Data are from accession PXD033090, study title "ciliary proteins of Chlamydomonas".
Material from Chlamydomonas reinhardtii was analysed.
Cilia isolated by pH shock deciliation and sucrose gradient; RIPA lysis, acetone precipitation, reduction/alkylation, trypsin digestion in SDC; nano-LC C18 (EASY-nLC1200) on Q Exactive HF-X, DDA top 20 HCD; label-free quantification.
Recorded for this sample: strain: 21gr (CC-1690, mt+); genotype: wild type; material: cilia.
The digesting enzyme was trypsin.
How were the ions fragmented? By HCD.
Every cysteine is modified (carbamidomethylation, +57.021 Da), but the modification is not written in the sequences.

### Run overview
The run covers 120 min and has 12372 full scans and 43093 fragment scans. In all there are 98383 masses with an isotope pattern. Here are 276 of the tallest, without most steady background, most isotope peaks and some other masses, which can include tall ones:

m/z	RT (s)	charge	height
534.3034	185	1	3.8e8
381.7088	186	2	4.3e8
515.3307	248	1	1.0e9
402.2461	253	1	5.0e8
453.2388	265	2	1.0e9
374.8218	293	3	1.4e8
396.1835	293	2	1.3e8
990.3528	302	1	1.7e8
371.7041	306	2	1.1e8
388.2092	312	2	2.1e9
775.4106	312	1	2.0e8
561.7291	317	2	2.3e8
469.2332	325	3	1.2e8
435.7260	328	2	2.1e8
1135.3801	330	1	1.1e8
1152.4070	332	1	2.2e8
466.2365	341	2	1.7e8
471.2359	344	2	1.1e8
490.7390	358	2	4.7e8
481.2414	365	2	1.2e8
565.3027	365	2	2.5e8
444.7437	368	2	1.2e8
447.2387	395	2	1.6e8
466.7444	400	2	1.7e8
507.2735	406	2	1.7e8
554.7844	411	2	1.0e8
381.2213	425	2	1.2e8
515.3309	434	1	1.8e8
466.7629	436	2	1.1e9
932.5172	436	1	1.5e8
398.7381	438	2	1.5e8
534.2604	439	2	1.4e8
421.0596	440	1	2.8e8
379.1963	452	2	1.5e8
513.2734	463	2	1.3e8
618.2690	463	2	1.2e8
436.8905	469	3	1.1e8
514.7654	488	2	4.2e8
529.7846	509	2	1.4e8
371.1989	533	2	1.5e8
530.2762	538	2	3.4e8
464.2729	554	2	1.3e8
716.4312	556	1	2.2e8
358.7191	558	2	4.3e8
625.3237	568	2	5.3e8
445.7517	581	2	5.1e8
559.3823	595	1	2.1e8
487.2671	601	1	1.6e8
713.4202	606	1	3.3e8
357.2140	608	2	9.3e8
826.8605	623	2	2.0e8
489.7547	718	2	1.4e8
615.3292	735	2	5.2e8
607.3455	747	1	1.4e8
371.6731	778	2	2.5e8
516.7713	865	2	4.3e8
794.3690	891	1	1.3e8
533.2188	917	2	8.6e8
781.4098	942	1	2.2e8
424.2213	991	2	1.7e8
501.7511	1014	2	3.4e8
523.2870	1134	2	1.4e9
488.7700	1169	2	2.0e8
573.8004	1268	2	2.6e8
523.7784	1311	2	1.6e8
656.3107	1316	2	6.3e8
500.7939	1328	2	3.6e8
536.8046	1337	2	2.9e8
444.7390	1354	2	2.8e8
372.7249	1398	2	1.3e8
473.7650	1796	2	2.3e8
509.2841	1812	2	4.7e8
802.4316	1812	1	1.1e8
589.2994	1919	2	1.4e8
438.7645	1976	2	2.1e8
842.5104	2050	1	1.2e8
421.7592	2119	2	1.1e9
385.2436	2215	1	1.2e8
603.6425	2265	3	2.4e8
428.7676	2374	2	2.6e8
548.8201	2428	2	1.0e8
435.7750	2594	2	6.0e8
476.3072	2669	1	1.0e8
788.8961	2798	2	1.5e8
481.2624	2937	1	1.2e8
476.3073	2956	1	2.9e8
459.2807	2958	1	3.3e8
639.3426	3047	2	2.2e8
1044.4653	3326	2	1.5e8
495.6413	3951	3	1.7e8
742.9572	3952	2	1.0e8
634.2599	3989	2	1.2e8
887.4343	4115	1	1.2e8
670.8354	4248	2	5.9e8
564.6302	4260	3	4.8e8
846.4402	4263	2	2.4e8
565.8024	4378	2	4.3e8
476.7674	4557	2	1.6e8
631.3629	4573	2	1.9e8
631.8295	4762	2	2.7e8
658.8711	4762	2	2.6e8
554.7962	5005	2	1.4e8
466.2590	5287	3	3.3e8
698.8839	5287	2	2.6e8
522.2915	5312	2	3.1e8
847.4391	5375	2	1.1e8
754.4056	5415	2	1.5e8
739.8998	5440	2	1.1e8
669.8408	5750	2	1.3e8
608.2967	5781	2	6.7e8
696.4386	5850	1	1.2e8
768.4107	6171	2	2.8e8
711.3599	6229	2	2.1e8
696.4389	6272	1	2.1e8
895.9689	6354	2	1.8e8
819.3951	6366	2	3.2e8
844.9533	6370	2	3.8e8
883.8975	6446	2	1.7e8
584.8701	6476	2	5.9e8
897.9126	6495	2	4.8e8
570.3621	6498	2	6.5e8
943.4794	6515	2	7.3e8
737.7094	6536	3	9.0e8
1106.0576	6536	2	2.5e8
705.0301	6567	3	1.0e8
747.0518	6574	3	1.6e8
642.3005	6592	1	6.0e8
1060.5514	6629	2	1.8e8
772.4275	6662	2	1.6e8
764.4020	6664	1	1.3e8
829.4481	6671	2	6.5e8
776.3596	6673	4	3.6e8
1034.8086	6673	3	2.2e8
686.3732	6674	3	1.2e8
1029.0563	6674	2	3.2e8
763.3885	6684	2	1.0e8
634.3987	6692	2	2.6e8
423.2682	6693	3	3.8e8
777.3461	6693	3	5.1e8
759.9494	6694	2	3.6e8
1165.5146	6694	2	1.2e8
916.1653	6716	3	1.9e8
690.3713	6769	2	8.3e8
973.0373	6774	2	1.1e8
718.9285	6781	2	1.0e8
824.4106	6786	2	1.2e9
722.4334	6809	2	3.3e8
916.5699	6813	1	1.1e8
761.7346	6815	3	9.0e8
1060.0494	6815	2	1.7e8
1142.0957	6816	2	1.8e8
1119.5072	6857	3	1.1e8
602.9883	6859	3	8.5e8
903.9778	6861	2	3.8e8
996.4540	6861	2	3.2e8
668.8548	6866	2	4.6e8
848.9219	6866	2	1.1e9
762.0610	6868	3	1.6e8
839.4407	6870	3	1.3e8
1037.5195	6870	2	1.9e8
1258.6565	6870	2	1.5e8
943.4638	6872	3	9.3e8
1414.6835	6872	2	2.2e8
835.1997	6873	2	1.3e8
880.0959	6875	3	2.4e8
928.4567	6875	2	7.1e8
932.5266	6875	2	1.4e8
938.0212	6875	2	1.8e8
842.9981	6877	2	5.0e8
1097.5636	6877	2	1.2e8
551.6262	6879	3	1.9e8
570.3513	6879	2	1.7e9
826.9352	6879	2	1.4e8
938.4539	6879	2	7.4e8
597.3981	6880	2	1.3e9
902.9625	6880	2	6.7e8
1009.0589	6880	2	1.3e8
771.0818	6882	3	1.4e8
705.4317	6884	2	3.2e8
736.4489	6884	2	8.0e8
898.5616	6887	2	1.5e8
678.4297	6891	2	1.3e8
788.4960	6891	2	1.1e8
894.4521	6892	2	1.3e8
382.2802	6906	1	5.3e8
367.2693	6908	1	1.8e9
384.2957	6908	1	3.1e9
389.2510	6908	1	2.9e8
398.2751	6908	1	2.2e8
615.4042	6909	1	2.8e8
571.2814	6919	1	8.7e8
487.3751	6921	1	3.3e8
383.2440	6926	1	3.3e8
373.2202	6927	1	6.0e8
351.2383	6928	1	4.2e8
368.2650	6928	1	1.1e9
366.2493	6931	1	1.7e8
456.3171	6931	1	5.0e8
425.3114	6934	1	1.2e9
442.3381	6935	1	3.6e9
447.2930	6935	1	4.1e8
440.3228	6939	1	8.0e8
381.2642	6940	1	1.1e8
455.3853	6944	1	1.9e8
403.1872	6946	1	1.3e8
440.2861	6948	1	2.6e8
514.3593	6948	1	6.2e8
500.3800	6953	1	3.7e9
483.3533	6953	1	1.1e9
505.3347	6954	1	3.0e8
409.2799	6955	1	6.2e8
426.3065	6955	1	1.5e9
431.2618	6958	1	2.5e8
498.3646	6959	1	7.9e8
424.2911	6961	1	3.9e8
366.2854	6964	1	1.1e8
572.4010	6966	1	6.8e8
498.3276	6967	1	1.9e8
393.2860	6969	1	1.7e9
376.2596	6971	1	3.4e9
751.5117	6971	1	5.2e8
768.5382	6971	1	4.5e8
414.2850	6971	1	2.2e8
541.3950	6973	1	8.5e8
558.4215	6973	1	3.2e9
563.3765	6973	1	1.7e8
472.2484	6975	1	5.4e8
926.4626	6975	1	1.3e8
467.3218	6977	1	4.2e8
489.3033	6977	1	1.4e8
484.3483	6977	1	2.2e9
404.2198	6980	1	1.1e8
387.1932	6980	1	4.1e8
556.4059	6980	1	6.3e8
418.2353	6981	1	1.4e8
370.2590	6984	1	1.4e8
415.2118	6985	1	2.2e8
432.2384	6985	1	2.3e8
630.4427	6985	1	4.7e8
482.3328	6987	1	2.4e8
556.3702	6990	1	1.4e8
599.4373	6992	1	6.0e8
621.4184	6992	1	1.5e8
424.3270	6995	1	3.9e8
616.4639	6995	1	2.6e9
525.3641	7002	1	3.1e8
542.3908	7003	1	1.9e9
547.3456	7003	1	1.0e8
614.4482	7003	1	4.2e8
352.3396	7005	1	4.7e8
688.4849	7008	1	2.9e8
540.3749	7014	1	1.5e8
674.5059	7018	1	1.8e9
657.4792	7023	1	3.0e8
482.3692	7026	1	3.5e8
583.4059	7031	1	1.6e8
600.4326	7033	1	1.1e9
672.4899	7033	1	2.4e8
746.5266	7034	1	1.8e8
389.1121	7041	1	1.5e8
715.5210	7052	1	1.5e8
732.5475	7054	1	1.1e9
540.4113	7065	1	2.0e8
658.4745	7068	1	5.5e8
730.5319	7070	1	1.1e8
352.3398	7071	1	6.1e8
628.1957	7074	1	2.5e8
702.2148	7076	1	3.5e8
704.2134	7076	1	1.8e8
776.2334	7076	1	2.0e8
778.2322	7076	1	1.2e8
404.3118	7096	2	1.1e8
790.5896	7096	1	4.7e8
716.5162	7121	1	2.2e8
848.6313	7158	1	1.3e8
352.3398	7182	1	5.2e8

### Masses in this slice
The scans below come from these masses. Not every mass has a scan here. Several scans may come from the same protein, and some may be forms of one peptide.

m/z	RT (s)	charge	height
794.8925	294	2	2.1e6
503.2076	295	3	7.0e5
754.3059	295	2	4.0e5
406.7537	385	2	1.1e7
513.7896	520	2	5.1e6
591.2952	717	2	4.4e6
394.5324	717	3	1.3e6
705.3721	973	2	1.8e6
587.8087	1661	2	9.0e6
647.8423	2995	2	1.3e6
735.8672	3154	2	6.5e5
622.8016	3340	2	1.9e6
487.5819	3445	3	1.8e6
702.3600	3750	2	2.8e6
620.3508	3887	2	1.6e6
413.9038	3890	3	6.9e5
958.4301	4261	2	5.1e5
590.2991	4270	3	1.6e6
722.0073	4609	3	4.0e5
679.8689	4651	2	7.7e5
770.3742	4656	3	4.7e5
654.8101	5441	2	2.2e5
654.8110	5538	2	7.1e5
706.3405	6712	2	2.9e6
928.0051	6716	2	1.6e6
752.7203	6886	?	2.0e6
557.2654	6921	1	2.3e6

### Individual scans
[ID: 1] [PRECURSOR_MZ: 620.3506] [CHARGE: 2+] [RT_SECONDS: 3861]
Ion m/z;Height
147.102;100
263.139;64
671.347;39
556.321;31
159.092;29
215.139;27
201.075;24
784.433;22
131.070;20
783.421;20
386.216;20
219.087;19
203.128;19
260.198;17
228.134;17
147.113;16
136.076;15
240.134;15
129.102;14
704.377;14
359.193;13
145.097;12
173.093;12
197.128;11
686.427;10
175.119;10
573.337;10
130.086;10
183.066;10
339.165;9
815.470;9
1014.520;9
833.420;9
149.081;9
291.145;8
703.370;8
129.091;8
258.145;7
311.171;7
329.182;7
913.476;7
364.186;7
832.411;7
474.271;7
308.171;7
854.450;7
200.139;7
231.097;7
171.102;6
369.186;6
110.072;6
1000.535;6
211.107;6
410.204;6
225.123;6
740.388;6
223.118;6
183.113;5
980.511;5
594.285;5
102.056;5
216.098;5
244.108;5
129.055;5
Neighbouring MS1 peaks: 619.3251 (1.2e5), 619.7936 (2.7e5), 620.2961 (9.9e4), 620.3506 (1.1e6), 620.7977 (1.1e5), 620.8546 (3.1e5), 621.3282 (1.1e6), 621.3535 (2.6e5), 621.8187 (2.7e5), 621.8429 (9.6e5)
Assigned peaks: y1 = 147.113 | y2 = 260.198 | y6 = 740.388 | b2 = 173.093 | b9 = 980.511 | y1-H2O = 129.102 | y1-NH3 = 130.086 | a2 = 145.097 | imm E = 102.056 | imm H = 110.072
Candidate: TALTLHEVDIK (confidence 0.90)

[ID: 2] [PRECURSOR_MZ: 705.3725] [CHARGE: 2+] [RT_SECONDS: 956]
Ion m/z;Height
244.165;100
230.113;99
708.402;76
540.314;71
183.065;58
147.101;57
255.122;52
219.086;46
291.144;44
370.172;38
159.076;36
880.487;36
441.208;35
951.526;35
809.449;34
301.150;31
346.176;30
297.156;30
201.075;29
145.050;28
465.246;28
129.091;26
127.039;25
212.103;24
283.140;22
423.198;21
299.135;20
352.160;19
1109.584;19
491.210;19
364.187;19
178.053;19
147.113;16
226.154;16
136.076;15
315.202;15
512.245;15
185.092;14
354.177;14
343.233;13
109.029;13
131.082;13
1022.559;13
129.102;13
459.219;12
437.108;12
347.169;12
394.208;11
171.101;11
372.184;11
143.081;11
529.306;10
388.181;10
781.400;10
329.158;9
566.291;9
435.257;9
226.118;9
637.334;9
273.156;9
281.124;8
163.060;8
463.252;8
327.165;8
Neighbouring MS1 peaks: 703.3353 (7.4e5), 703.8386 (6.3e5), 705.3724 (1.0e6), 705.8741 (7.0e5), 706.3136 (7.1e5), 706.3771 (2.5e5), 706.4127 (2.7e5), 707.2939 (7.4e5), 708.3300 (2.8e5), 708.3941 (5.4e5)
Assigned peaks: y1 = 147.113 | y2 = 244.165 | y3 = 315.202 | y6 = 540.314 | y8 = 708.402 | y9 = 809.449 | y10 = 880.487 | y11 = 951.526 | y12 = 1022.559 | y13 = 1109.584 | b2 = 159.076 | b3 = 230.113 | b4 = 301.150 | b5 = 388.181 | b6 = 459.219 | y1-H2O = 129.102 | y2-H2O = 226.154 | b3-H2O = 212.103 | b4-H2O = 283.140 | b5-H2O = 370.172 | b6-H2O = 441.208 | b7-H2O = 512.245 | a2 = 131.082 | a4 = 273.156 | internal AA = 143.081 | internal APG = 226.118 | internal APGA = 297.156 | internal PAPGA = 394.208 | internal PAPGAA = 465.246
Candidate: SAAASAAATPAPGAAPK (confidence 0.99)

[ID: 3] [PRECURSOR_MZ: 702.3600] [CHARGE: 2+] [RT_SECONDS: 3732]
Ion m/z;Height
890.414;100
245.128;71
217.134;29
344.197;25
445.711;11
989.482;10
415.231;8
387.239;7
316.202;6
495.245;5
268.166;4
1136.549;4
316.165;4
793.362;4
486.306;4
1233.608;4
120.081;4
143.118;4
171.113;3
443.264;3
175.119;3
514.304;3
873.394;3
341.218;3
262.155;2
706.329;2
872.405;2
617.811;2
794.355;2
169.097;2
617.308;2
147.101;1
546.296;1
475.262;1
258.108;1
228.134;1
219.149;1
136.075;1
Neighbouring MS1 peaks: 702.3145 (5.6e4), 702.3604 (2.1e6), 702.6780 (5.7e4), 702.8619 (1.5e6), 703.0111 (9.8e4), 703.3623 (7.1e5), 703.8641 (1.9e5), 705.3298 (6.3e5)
Assigned peaks: y1 = 175.119 | y4 = 475.262 | y5 = 546.296 | y6 = 706.329 | y7 = 793.362 | y8 = 890.414 | y8 2+ = 445.711 | y9 = 989.482 | y9 2+ = 495.245 | y10 = 1136.549 | y11 = 1233.608 | y11 2+ = 617.308 | b2 = 171.113 | b3 = 268.166 | b4 = 415.231 | b5 = 514.304 | y8-H2O = 872.405 | y8-NH3 = 873.394 | a2 = 143.118 | a4 = 387.239 | a5 = 486.306 | internal AP = 169.097 | internal PF-CO = 217.134 | internal PF = 245.128 | internal APF = 316.165 | internal PFV = 344.197 | imm F = 120.081 | y11 2+ M+1 = 617.811
Candidate: VAPFVPSCATQAR (confidence 0.99)

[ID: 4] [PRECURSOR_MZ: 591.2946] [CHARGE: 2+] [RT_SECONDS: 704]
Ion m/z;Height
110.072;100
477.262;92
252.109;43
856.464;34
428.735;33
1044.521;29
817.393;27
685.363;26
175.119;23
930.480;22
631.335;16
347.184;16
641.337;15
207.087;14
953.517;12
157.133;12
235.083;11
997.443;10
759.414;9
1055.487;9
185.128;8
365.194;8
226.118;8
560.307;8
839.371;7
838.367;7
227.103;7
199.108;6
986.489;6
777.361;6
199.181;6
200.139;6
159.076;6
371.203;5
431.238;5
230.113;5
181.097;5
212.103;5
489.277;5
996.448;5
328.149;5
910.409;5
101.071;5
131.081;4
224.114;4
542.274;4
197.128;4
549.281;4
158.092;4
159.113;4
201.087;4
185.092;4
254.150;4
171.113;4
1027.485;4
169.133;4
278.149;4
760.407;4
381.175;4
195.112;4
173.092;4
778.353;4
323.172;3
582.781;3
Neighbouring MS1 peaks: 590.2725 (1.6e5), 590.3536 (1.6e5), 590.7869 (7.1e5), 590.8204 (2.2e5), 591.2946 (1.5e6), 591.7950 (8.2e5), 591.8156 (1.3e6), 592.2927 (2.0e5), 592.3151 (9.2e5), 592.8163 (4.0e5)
Assigned peaks: y1 = 175.119 | y3 = 431.238 | y6 = 817.393 | y7 = 930.480 | y8 = 1044.521 | b2 = 252.109 | b3 = 365.194 | y1-NH3 = 158.092 | b2-NH3 = 235.083 | b3-H2O = 347.184 | a2 = 224.114 | precursor-NH3 2+ = 582.781 | imm Q = 101.071 | imm H = 110.072
Candidate: HNIWAEQQR (confidence 0.99)
Probable co-eluting peptide: GATPPQAATAAAR (2+), giving b3 = 230.113 | y5 = 489.277 | y8 = 759.414 | y9 = 856.464 | y10 = 953.517

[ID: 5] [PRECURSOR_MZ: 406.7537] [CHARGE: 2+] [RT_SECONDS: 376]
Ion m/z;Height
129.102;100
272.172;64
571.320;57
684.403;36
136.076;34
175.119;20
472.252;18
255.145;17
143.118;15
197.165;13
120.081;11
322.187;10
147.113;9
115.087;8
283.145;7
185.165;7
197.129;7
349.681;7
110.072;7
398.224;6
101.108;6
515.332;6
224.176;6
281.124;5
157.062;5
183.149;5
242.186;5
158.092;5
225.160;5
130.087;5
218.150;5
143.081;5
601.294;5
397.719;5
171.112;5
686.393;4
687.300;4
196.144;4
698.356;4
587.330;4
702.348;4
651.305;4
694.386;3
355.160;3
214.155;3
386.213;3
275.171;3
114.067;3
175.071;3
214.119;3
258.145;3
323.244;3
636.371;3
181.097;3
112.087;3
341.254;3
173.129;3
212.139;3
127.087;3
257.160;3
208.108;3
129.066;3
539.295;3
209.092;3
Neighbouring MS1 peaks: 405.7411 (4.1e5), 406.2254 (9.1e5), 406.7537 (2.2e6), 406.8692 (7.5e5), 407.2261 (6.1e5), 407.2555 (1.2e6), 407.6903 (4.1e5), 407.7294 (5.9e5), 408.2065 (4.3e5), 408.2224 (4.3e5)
Assigned peaks: y1 = 175.119 | y2 = 272.172 | y4 = 472.252 | y5 = 571.320 | y6 = 684.403 | b2 = 242.186 | b3 = 341.254 | y1-NH3 = 158.092 | y2-NH3 = 255.145 | b2-H2O = 224.176 | b2-NH3 = 225.160 | b3-H2O = 323.244 | a1 = 101.108 | imm R-NH3 = 112.087
Candidate: KLVAEPR (confidence 0.99)

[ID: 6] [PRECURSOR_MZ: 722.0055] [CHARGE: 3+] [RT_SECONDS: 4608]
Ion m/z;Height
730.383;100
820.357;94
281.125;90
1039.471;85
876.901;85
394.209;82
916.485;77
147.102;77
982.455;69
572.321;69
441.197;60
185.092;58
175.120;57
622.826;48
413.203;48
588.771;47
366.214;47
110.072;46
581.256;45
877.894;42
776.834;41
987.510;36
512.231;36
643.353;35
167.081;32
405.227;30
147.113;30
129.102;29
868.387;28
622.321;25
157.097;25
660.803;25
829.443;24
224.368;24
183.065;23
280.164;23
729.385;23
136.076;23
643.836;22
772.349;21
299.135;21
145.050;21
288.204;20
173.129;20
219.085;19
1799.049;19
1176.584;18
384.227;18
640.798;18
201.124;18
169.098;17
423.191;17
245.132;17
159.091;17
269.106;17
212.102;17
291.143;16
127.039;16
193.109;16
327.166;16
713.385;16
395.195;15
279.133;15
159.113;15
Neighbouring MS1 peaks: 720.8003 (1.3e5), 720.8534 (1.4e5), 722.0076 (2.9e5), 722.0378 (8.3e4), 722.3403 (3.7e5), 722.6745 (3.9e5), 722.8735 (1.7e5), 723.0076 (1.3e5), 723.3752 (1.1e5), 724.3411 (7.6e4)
Assigned peaks: y1 = 175.120 | y3 = 405.227 | y10 = 982.455 | y11 = 1039.471 | y12 2+ = 588.771 | y14 2+ = 660.803 | y16 2+ = 776.834 | y17 2+ = 820.357 | y18 2+ = 876.901 | b3 = 212.102 | b4 = 299.135 | b8 = 713.385 | y9-NH3 = 868.387 | b4-H2O = 281.125 | b5-H2O = 394.209 | imm H = 110.072
Candidate: GGPSILSTMSGHGPGGGGHDVMR (confidence 0.99)

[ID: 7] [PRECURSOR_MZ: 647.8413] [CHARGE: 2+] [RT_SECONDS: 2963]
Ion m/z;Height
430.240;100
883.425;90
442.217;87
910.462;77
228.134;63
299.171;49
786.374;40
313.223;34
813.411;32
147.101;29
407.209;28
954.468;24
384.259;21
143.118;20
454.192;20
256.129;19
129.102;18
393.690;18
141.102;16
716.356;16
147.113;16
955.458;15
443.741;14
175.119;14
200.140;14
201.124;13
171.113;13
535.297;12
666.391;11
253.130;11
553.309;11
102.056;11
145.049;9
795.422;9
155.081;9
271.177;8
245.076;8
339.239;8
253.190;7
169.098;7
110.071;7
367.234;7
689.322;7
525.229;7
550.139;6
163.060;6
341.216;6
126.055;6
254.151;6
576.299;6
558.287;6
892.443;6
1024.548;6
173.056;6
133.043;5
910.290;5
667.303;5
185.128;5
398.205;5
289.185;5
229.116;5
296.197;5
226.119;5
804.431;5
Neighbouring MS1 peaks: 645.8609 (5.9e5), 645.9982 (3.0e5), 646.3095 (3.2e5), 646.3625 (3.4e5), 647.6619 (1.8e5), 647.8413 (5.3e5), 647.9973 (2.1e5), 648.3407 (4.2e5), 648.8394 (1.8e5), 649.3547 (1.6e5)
Assigned peaks: y1 = 175.119 | y4 = 430.240 | y7 = 689.322 | y8 = 786.374 | y8 2+ = 393.690 | y9 = 883.425 | y9 2+ = 442.217 | y10 = 954.468 | b2 = 171.113 | b3 = 228.134 | b4 = 341.216 | a2 = 143.118 | a3 = 200.140 | a4 = 313.223 | internal AP-CO = 141.102 | internal AP = 169.098 | internal GD = 173.056 | internal IA = 185.128 | internal PAS = 256.129 | internal GGIA = 299.171 | internal PPSGD = 454.192 | internal PSGDPA = 525.229
Candidate: LGGIAPPSGDPASR (confidence 0.99)

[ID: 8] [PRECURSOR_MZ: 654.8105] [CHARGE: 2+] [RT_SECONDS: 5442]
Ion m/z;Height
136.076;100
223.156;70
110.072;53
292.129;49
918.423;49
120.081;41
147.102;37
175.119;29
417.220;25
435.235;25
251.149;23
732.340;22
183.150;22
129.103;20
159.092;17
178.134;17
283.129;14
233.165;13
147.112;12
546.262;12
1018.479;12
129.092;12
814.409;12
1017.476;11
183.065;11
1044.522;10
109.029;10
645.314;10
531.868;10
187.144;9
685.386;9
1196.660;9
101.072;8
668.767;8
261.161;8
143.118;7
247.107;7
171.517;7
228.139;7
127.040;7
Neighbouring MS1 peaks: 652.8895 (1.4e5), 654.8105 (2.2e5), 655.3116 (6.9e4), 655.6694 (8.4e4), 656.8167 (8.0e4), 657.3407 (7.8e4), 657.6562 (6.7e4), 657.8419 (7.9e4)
Assigned peaks: y1 = 175.119 | y4 = 417.220 | y5 = 546.262 | y6 = 732.340 | y7 = 918.423 | y8 = 1017.476 | b3 = 292.129 | a2 = 101.072 | imm Y = 136.076 | imm W = 159.092 | y8 M+1 = 1018.479
Candidate: GAYVWWEGANR (confidence 0.99)

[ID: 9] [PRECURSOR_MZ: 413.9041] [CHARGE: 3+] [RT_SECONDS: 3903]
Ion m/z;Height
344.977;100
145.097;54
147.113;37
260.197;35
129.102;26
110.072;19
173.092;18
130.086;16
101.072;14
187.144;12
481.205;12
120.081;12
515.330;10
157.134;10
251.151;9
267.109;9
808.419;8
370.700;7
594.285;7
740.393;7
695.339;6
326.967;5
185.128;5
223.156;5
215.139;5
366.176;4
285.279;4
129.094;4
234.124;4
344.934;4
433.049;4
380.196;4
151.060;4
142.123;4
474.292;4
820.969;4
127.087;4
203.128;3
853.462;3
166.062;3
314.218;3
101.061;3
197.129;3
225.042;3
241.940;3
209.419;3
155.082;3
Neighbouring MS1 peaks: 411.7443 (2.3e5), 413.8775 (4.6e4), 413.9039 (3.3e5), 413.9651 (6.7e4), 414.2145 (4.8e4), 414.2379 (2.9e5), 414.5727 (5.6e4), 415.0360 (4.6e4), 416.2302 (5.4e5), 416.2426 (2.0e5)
Same neutral mass as scan 1, in a different charge state. Recurring here: scan 1's b2, y1, y2 and y6.
Assigned peaks: y1 = 147.113 | y2 = 260.197 | y4 = 474.292 | y6 = 740.393 | y6 2+ = 370.700 | b2 = 173.092 | y1-H2O = 129.102 | y1-NH3 = 130.086 | b2-H2O = 155.082 | a2 = 145.097 | internal HEV = 366.176 | internal HEVD = 481.205 | imm H = 110.072
Candidate: TALTLHEVDIK (confidence 0.99)

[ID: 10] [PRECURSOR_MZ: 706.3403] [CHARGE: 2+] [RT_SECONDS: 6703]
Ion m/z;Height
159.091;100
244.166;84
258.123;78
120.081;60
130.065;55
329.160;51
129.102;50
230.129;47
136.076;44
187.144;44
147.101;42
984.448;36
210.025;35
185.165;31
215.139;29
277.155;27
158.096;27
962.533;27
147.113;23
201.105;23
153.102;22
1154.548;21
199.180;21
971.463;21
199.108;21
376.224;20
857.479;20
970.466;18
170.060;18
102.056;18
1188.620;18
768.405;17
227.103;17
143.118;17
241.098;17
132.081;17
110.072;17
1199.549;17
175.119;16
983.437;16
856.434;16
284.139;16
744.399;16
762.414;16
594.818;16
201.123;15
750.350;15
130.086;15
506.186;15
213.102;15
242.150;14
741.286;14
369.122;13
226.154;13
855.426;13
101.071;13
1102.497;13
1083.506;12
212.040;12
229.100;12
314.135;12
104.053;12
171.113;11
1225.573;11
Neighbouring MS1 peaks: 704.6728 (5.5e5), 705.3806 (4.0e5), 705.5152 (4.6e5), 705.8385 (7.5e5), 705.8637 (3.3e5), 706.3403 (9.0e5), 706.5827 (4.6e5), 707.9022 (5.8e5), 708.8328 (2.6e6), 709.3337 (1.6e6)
Assigned peaks: y1 = 147.113 | y2 = 244.166 | y8 = 983.437 | b2 = 258.123 | b3 = 329.160 | y1-H2O = 129.102 | y1-NH3 = 130.086 | y2-H2O = 226.154 | a2 = 230.129 | internal AAV = 242.150 | internal FEND = 506.186 | imm E = 102.056 | imm F = 120.081 | imm W = 159.091 | y8 M+1 = 984.448
Candidate: WAAVSFFENDPK via the M+1 peak (confidence 0.60) or WAAVSFFEN(+0.98)DPK (confidence 0.15)
The extra dalton could be deamidation or an isotope peak.

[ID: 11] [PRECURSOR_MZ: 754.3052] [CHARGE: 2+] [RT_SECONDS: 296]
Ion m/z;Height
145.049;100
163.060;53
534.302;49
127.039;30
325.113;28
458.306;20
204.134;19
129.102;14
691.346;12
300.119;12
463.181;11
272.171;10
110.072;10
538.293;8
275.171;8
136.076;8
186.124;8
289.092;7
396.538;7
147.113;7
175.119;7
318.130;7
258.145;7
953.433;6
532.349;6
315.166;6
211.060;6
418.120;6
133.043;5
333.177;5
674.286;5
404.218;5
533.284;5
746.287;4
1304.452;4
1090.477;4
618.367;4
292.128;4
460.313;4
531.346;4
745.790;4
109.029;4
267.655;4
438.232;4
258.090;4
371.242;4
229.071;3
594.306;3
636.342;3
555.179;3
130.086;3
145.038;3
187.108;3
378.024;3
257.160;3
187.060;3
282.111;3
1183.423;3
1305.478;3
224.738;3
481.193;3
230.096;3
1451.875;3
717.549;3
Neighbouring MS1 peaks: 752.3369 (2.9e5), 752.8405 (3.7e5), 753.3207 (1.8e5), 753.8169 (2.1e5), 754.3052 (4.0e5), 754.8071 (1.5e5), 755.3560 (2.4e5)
Assigned peaks: y1 = 147.113 | y2 = 204.134 | y3 = 333.177 | y4 = 404.218 | y9 = 953.433 | y10 = 1090.477 | y12 2+ = 674.286 | b2 = 258.090 | b3 = 418.120 | b4 = 555.179 | y1-H2O = 129.102 | y1-NH3 = 130.086 | y2-H2O = 186.124 | y2-NH3 = 187.108 | y3-H2O = 315.166 | a1 = 133.043 | a2 = 230.096 | precursor-NH3 2+ = 745.790 | imm H = 110.072 | imm Y = 136.076 | precursor-NH3 2+ M+1 = 746.287
Candidate: CPCHGSQYNAEGK (confidence 0.99)

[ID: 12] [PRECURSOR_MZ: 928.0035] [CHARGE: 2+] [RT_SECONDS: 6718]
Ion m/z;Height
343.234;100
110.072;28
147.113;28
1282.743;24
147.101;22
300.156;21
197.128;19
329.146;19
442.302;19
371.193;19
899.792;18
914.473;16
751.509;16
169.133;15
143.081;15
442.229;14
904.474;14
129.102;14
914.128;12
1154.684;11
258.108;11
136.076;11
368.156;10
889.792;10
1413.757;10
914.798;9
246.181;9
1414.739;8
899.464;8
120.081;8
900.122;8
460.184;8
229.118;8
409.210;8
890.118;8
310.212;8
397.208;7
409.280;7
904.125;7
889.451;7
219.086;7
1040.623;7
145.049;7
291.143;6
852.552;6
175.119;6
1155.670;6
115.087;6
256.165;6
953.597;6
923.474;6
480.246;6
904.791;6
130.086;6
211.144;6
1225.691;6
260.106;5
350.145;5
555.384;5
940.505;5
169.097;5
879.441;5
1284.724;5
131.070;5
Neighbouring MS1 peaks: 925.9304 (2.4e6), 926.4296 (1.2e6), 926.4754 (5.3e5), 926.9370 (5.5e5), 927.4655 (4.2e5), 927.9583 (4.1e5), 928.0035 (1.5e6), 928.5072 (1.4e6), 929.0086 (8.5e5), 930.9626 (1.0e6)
Assigned peaks: y1 = 147.113 | y2 = 246.181 | y3 = 343.234 | y4 = 442.302 | y5 = 555.384 | y7 = 751.509 | y8 = 852.552 | y9 = 953.597 | y10 = 1040.623 | y11 = 1154.684 | y13 = 1282.743 | y14 = 1413.757 | b2 = 143.081 | b3 = 256.165 | b4 = 371.193 | b5 = 442.229 | y1-H2O = 129.102 | y1-NH3 = 130.086 | a2 = 115.087 | internal PV-CO = 169.133 | internal PV = 197.128 | internal LD = 229.118 | internal AMG = 260.106 | internal ALD = 300.156 | internal PVL = 310.212 | internal PVLV = 409.280
Candidate: AALDAMGANSTTPVLVPVK (confidence 0.99)

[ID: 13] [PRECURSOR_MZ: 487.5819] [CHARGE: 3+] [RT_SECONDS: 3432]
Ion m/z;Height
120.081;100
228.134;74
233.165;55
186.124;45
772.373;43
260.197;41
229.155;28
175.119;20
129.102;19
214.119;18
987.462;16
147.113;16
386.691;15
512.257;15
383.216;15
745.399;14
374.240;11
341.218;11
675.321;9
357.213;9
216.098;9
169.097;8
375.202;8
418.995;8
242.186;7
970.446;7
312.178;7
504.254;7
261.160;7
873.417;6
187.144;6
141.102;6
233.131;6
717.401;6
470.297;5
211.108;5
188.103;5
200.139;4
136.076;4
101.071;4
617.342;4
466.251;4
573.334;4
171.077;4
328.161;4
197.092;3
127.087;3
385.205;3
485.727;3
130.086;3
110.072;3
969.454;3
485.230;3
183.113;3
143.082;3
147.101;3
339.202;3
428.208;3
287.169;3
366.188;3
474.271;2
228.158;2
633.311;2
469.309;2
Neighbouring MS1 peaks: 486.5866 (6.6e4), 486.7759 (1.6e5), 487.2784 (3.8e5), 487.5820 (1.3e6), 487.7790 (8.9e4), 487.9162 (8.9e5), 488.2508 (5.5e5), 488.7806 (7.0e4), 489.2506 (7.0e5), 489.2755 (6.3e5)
Assigned peaks: y1 = 175.119 | y2 = 312.178 | y3 = 383.216 | y4 = 512.257 | y5 = 675.321 | y6 = 772.373 | y6 2+ = 386.691 | y7 = 873.417 | y8 = 987.462 | b2 = 261.160 | b3 = 375.202 | b4 = 474.271 | y3-NH3 = 366.188 | y7-H2O 2+ = 428.208 | y8-H2O = 969.454 | y8-NH3 = 970.446 | y8-H2O 2+ = 485.230 | y8-NH3 2+ = 485.727 | a2 = 233.165 | internal NV-CO = 186.124 | internal NT-CO = 188.103 | internal IN-CO = 200.139 | internal NV = 214.119 | internal NT = 216.098 | internal IN = 228.134 | internal NVN = 328.161 | imm H = 110.072 | imm F = 120.081 | imm Y = 136.076
Candidate: FINVNTPYEAHR (confidence 0.99)

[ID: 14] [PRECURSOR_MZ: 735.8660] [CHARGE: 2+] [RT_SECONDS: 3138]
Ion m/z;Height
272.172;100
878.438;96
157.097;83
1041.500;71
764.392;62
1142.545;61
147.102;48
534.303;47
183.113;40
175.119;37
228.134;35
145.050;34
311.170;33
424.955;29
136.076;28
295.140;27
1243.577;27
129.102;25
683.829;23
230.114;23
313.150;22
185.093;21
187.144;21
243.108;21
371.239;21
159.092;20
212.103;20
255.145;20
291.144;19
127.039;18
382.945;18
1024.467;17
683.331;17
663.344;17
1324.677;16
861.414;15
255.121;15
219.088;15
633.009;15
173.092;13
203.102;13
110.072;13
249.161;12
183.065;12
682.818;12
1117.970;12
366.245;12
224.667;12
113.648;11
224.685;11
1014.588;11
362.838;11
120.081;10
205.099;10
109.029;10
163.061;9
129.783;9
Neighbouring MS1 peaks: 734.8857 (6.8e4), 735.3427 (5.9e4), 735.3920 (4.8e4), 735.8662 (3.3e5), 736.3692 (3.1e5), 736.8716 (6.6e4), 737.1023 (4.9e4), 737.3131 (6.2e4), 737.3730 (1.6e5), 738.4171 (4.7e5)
Assigned peaks: none made
Candidate: no reliable match

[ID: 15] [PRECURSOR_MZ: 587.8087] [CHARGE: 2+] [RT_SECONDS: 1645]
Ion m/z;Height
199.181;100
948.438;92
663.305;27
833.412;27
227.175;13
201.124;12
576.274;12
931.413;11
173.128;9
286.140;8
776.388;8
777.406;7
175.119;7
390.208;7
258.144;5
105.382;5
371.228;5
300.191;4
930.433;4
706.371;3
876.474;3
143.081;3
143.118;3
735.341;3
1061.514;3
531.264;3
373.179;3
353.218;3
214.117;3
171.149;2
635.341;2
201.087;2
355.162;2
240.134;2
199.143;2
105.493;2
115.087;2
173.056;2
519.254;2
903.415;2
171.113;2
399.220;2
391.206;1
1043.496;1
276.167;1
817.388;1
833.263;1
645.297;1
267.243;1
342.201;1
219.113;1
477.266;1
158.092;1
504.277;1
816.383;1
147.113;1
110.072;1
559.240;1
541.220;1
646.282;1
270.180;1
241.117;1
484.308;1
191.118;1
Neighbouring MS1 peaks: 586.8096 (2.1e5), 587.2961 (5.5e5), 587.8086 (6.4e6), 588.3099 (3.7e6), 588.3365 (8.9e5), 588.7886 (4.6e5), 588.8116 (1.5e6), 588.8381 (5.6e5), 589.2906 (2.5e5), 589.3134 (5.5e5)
Assigned peaks: y1 = 175.119 | y6 = 833.412 | y7 = 948.438 | y8 = 1061.514 | y8 2+ = 531.264 | b2 = 227.175 | b3 = 342.201 | b6 = 816.383 | y1-NH3 = 158.092 | y7-H2O = 930.433 | y7-NH3 = 931.413 | y8-H2O = 1043.496 | a2 = 199.181
Candidate: LLDCQWLAR (confidence 0.55)

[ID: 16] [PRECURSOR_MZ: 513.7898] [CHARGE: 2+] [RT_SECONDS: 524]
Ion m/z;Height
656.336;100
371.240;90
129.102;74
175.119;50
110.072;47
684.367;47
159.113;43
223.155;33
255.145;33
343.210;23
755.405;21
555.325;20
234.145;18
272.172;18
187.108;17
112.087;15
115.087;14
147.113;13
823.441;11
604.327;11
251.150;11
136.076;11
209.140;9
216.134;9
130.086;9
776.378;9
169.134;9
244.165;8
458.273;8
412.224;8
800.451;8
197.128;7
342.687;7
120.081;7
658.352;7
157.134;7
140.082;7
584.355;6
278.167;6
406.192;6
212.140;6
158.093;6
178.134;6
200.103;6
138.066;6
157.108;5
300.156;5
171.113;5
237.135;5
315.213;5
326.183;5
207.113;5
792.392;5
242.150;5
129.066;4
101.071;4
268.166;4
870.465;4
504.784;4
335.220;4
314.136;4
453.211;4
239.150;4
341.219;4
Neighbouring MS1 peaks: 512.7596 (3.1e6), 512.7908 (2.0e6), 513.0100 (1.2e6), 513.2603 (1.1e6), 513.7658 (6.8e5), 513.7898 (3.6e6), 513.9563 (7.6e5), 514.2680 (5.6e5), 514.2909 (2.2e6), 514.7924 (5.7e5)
Assigned peaks: y1 = 175.119 | y2 = 272.172 | y3 = 371.240 | y6 = 684.367 | y6 2+ = 342.687 | b2 = 187.108 | b3 = 343.210 | b6 = 656.336 | b7 = 755.405 | y1-H2O = 157.108 | y1-NH3 = 158.093 | y2-NH3 = 255.145 | y7-NH3 = 823.441 | y7-NH3 2+ = 412.224 | b3-NH3 = 326.183 | a2 = 159.113 | a3 = 315.213 | precursor-H2O 2+ = 504.784 | internal VP-CO = 169.134 | internal VP = 197.128 | internal PTD = 314.136 | imm R-NH3 = 112.087
Candidate: SVRPTDVPR (confidence 0.99)

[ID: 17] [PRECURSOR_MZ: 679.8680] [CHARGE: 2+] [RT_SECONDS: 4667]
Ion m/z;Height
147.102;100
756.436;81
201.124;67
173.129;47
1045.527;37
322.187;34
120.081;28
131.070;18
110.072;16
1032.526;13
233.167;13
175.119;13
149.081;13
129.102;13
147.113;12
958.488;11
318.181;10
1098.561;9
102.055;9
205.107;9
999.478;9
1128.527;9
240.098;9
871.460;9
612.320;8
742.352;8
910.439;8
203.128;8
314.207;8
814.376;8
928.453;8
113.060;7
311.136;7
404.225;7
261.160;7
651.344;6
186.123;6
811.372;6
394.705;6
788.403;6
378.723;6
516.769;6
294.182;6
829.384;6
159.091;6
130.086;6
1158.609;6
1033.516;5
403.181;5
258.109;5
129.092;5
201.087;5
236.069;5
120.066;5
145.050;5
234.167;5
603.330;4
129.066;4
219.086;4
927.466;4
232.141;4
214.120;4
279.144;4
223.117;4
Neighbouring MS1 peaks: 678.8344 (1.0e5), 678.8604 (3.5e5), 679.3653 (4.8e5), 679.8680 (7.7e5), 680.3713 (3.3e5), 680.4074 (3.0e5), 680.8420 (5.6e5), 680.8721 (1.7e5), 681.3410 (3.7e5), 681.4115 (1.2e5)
Assigned peaks: y1 = 175.119 | y4 = 404.225 | y8 = 756.436 | y8 2+ = 378.723 | y9 = 871.460 | y10 = 958.488 | y11 = 1045.527 | y12 = 1158.609 | b2 = 201.124 | b3 = 314.207 | a2 = 173.129 | internal ISSD = 403.181
Candidate: SLISSDPAAIGATR (confidence 0.99)

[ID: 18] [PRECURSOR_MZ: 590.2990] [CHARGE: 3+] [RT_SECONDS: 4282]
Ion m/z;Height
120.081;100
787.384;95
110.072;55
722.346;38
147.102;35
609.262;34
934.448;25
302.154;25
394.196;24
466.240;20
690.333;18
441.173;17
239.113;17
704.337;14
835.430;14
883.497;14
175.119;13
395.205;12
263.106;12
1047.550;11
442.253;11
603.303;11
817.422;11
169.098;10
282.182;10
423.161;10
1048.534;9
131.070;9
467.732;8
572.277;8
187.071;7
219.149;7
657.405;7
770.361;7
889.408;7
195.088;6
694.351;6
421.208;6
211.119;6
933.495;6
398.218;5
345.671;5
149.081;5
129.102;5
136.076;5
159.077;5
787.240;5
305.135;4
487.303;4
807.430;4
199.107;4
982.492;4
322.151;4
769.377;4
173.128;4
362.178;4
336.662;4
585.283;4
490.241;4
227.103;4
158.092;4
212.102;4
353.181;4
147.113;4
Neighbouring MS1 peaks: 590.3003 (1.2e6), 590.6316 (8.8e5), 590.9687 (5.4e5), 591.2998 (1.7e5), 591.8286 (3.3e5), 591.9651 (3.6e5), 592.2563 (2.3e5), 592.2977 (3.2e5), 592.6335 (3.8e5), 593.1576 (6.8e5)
Assigned peaks: y1 = 175.119 | y3 = 395.205 | y4 = 466.240 | y5 = 603.303 | y5 2+ = 302.154 | y6 = 690.333 | y6 2+ = 345.671 | y7 = 787.384 | y7 2+ = 394.196 | y8 = 934.448 | y8 2+ = 467.732 | b2 = 239.113 | b4 = 441.173 | b6 = 609.262 | b6 2+ = 305.135 | b7 = 722.346 | b8 = 835.430 | b9 = 982.492 | b14 2+ = 769.377 | y1-NH3 = 158.092 | y6-H2O 2+ = 336.662 | y7-NH3 = 770.361 | b4-H2O = 423.161 | b7-H2O = 704.337 | b8-H2O = 817.422 | a2 = 211.119 | a7 = 694.351 | internal PA = 169.098 | internal PAL = 282.182 | internal PSH = 322.151 | imm H = 110.072 | imm F = 120.081 | imm Y = 136.076
Candidate: HTSDPALLFPSHAYGR (confidence 0.99)

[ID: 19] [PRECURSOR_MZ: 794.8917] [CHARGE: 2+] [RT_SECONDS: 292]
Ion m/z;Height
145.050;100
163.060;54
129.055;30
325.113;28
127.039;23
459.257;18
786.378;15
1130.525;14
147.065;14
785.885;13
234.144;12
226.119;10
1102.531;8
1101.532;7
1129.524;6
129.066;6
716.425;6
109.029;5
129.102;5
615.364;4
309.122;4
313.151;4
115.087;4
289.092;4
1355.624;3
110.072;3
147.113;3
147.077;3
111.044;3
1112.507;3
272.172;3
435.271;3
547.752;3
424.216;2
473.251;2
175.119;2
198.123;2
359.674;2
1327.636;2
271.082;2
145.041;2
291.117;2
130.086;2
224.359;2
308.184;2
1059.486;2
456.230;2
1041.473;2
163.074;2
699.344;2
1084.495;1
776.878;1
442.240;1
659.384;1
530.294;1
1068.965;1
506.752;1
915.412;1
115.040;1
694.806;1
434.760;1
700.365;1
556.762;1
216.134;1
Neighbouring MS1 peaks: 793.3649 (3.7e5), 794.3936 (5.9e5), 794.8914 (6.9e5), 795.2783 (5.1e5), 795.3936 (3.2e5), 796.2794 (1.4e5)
Assigned peaks: y1 = 147.113 | y2 = 234.144 | y4 = 459.257 | y5 = 530.294 | b4 = 473.251 | b6 = 699.344 | b12 = 1129.524 | y1-H2O = 129.102 | y1-NH3 = 130.086 | y2-H2O = 216.134 | b12-NH3 = 1112.507 | a12 = 1101.532 | a12 M+1 = 1102.531 | b12 M+1 = 1130.525
Candidate: QTSRPEAGSGSAPQSK via the M+1 peak (confidence 0.90)

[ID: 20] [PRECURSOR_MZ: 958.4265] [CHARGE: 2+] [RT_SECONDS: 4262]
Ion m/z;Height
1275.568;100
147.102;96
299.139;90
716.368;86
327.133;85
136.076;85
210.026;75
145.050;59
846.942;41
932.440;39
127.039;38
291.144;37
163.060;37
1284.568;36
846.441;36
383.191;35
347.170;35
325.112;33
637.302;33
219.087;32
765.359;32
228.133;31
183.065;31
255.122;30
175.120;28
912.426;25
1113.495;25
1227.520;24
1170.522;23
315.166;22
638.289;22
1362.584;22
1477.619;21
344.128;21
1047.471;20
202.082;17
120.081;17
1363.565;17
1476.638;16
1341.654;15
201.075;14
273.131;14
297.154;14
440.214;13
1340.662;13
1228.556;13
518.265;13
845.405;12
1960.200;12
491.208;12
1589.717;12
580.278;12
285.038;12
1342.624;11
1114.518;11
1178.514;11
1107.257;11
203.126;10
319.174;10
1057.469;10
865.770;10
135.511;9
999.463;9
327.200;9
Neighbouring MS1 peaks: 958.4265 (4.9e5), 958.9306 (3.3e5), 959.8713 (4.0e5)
Assigned peaks: y1 = 175.120 | y5 = 518.265 | y7 = 716.368 | y8 = 845.405 | y9 = 932.440 | y10 = 1047.471 | y11 = 1178.514 | y12 = 1275.568 | y12 2+ = 638.289 | y13 = 1362.584 | y14 = 1476.638 | y15 = 1589.717 | b2 = 327.133 | b3 = 440.214 | a2 = 299.139 | internal LNS-H2O = 297.154 | internal LNS = 315.166 | internal PMD = 344.128 | imm Y = 136.076
Candidate: YYLNSPMDSEPTGNTAR (confidence 0.99)

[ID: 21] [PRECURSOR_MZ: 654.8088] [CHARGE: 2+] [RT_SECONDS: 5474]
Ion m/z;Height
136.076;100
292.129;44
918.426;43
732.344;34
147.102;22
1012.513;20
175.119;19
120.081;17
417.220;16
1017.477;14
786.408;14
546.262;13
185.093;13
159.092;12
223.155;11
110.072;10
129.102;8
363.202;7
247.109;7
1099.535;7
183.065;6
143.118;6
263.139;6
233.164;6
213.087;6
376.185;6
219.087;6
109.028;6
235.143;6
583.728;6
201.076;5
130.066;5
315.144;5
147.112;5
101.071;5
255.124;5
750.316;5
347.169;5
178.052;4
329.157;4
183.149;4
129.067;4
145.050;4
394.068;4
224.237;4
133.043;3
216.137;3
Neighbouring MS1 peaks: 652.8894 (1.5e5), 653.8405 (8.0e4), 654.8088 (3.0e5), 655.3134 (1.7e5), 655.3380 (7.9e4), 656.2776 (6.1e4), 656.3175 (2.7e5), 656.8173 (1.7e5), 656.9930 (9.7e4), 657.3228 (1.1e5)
Same precursor as scan 8. Shared peaks include that scan's b3, y1, y4, y5, y6, y7 and y8.
Assigned peaks: y1 = 175.119 | y4 = 417.220 | y5 = 546.262 | y6 = 732.344 | y7 = 918.426 | y8 = 1017.477 | b2 = 129.067 | b3 = 292.129 | a2 = 101.071 | internal YV-CO = 235.143 | internal YV = 263.139 | imm Y = 136.076 | imm W = 159.092
Candidate: GAYVWWEGANR (confidence 0.99)

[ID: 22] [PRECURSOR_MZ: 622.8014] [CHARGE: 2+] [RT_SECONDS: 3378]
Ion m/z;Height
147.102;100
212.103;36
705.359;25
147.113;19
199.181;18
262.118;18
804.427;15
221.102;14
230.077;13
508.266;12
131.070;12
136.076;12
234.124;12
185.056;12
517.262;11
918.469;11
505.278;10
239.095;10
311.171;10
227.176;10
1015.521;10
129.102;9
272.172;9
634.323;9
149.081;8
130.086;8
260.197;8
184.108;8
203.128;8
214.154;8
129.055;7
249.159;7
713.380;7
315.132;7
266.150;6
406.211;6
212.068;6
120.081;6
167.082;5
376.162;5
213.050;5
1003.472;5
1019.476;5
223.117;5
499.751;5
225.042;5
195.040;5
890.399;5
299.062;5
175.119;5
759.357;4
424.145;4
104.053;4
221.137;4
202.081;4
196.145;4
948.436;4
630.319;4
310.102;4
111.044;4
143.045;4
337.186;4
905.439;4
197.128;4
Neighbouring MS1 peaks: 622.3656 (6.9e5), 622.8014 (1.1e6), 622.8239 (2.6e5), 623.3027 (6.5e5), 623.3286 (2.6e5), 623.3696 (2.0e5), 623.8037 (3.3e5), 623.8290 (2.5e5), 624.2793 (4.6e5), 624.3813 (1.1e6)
Assigned peaks: y1 = 147.113 | y2 = 260.197 | y4 = 505.278 | y5 = 634.323 | y6 = 705.359 | y7 = 804.427 | y8 = 918.469 | y9 = 1015.521 | y9 2+ = 508.266 | b2 = 230.077 | y1-H2O = 129.102 | y1-NH3 = 130.086 | y9-NH3 2+ = 499.751 | b2-H2O = 212.068 | b2-NH3 = 213.050 | b3-NH3 = 310.102 | b4-NH3 = 424.145 | a2 = 202.081 | internal PNV = 311.171 | internal AEN = 315.132 | imm M = 104.053
Candidate: DNPNVAENMLK (confidence 0.99)

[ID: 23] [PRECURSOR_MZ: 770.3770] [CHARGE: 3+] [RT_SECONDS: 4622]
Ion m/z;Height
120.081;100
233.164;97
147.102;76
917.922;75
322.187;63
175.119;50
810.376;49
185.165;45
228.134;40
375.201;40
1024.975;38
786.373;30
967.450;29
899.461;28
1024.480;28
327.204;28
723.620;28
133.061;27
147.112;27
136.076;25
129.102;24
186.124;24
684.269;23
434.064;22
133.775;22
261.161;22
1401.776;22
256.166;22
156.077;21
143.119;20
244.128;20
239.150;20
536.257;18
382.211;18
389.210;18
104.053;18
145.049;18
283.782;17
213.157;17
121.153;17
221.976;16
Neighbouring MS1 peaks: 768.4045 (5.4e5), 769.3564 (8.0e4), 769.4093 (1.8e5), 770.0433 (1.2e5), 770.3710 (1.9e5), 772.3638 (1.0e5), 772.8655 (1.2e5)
Assigned peaks: y1 = 175.119 | y13 2+ = 810.376 | y15 2+ = 917.922 | y16 2+ = 967.450 | y17 2+ = 1024.480 | b2 = 261.161 | b3 = 375.201 | b13 2+ = 786.373 | a2 = 233.164 | internal IN = 228.134 | internal INV = 327.204 | imm F = 120.081 | imm Y = 136.076 | y17 2+ M+1 = 1024.975
Candidate: FINVNTPYEAHREEFNTAR via the M+1 peak (confidence 0.90)

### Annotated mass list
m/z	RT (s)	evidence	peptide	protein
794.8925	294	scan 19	QTSRPEAGSGSAPQSK via the M+1 peak	Uncharacterized protein (A8I9F3)
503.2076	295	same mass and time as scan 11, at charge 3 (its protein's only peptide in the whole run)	CPCHGSQYNAEGK	petC (rests on one peptide)
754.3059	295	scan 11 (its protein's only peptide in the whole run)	CPCHGSQYNAEGK	petC (rests on one peptide)
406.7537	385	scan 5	KLVAEPR	Uncharacterized protein (A8I9F3)
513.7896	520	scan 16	SVRPTDVPR	Uncharacterized protein (A8JCZ9)
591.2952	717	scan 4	HNIWAEQQR	Uncharacterized protein (A8JCZ9)
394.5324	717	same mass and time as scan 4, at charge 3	HNIWAEQQR	Uncharacterized protein (A8JCZ9)
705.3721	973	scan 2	SAAASAAATPAPGAAPK	Uncharacterized protein (A0A2K3E6N2)
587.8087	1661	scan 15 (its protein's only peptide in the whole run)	LLDCQWLAR (uncertain)	Uncharacterized protein (A0A2K3CTX3), if the peptide is right (rests on one peptide)
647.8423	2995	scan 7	LGGIAPPSGDPASR	Uncharacterized protein (A8JCZ9)
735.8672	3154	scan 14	unknown	-
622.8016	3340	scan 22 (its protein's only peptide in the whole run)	DNPNVAENMLK	Dynein regulatory complex protein 9 (A0A2K3E6B1) (rests on one peptide)
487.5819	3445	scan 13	FINVNTPYEAHR	Uncharacterized protein (A8I9F3)
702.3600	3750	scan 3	VAPFVPSCATQAR	Uncharacterized protein (A8I9F3)
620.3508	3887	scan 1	TALTLHEVDIK	Uncharacterized protein (A0A2K3E6N2)
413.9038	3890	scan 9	TALTLHEVDIK	Uncharacterized protein (A0A2K3E6N2)
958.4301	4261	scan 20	YYLNSPMDSEPTGNTAR	Uncharacterized protein (A8I9F3)
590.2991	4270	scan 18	HTSDPALLFPSHAYGR	Uncharacterized protein (A8JCZ9)
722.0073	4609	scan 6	GGPSILSTMSGHGPGGGGHDVMR	Uncharacterized protein (A0A2K3E6N2)
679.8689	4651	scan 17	SLISSDPAAIGATR	Uncharacterized protein (A8JCZ9)
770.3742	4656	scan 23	FINVNTPYEAHREEFNTAR via the M+1 peak	Uncharacterized protein (A8I9F3)
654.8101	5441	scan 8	GAYVWWEGANR	Uncharacterized protein (A0A2K3E6N2)
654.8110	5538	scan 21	GAYVWWEGANR	Uncharacterized protein (A0A2K3E6N2)
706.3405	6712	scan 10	WAAVSFFENDPK via the M+1 peak (uncertain)	Uncharacterized protein (A8JCZ9), if the peptide is right
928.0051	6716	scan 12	AALDAMGANSTTPVLVPVK	Uncharacterized protein (A0A2K3E6N2)
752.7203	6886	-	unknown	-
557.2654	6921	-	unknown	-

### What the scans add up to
- Scans 1, 2, 6, 8, 9, 12 and 21: 5 peptides of Uncharacterized protein (CHLRE_01g029350v5, A0A2K3E6N2). These scans cover residues 134-144, 269-279, 502-524, 588-604 and 647-665 of its 945 residues.
- Scans 3, 5, 13, 19, 20 and 23: 6 peptides of Uncharacterized protein (CHLRE_02g092800v5, A8I9F3). These scans cover residues 55-61, 105-123, 131-143 and 150-182 of its 185 residues.
- Scans 4, 7, 16, 17 and 18: 5 peptides of Uncharacterized protein (CHLRE_01g009800v5, A8JCZ9). These scans cover residues 22-37, 101-114, 133-141, 187-195 and 260-273 of its 447 residues. Scan 10 may belong here too.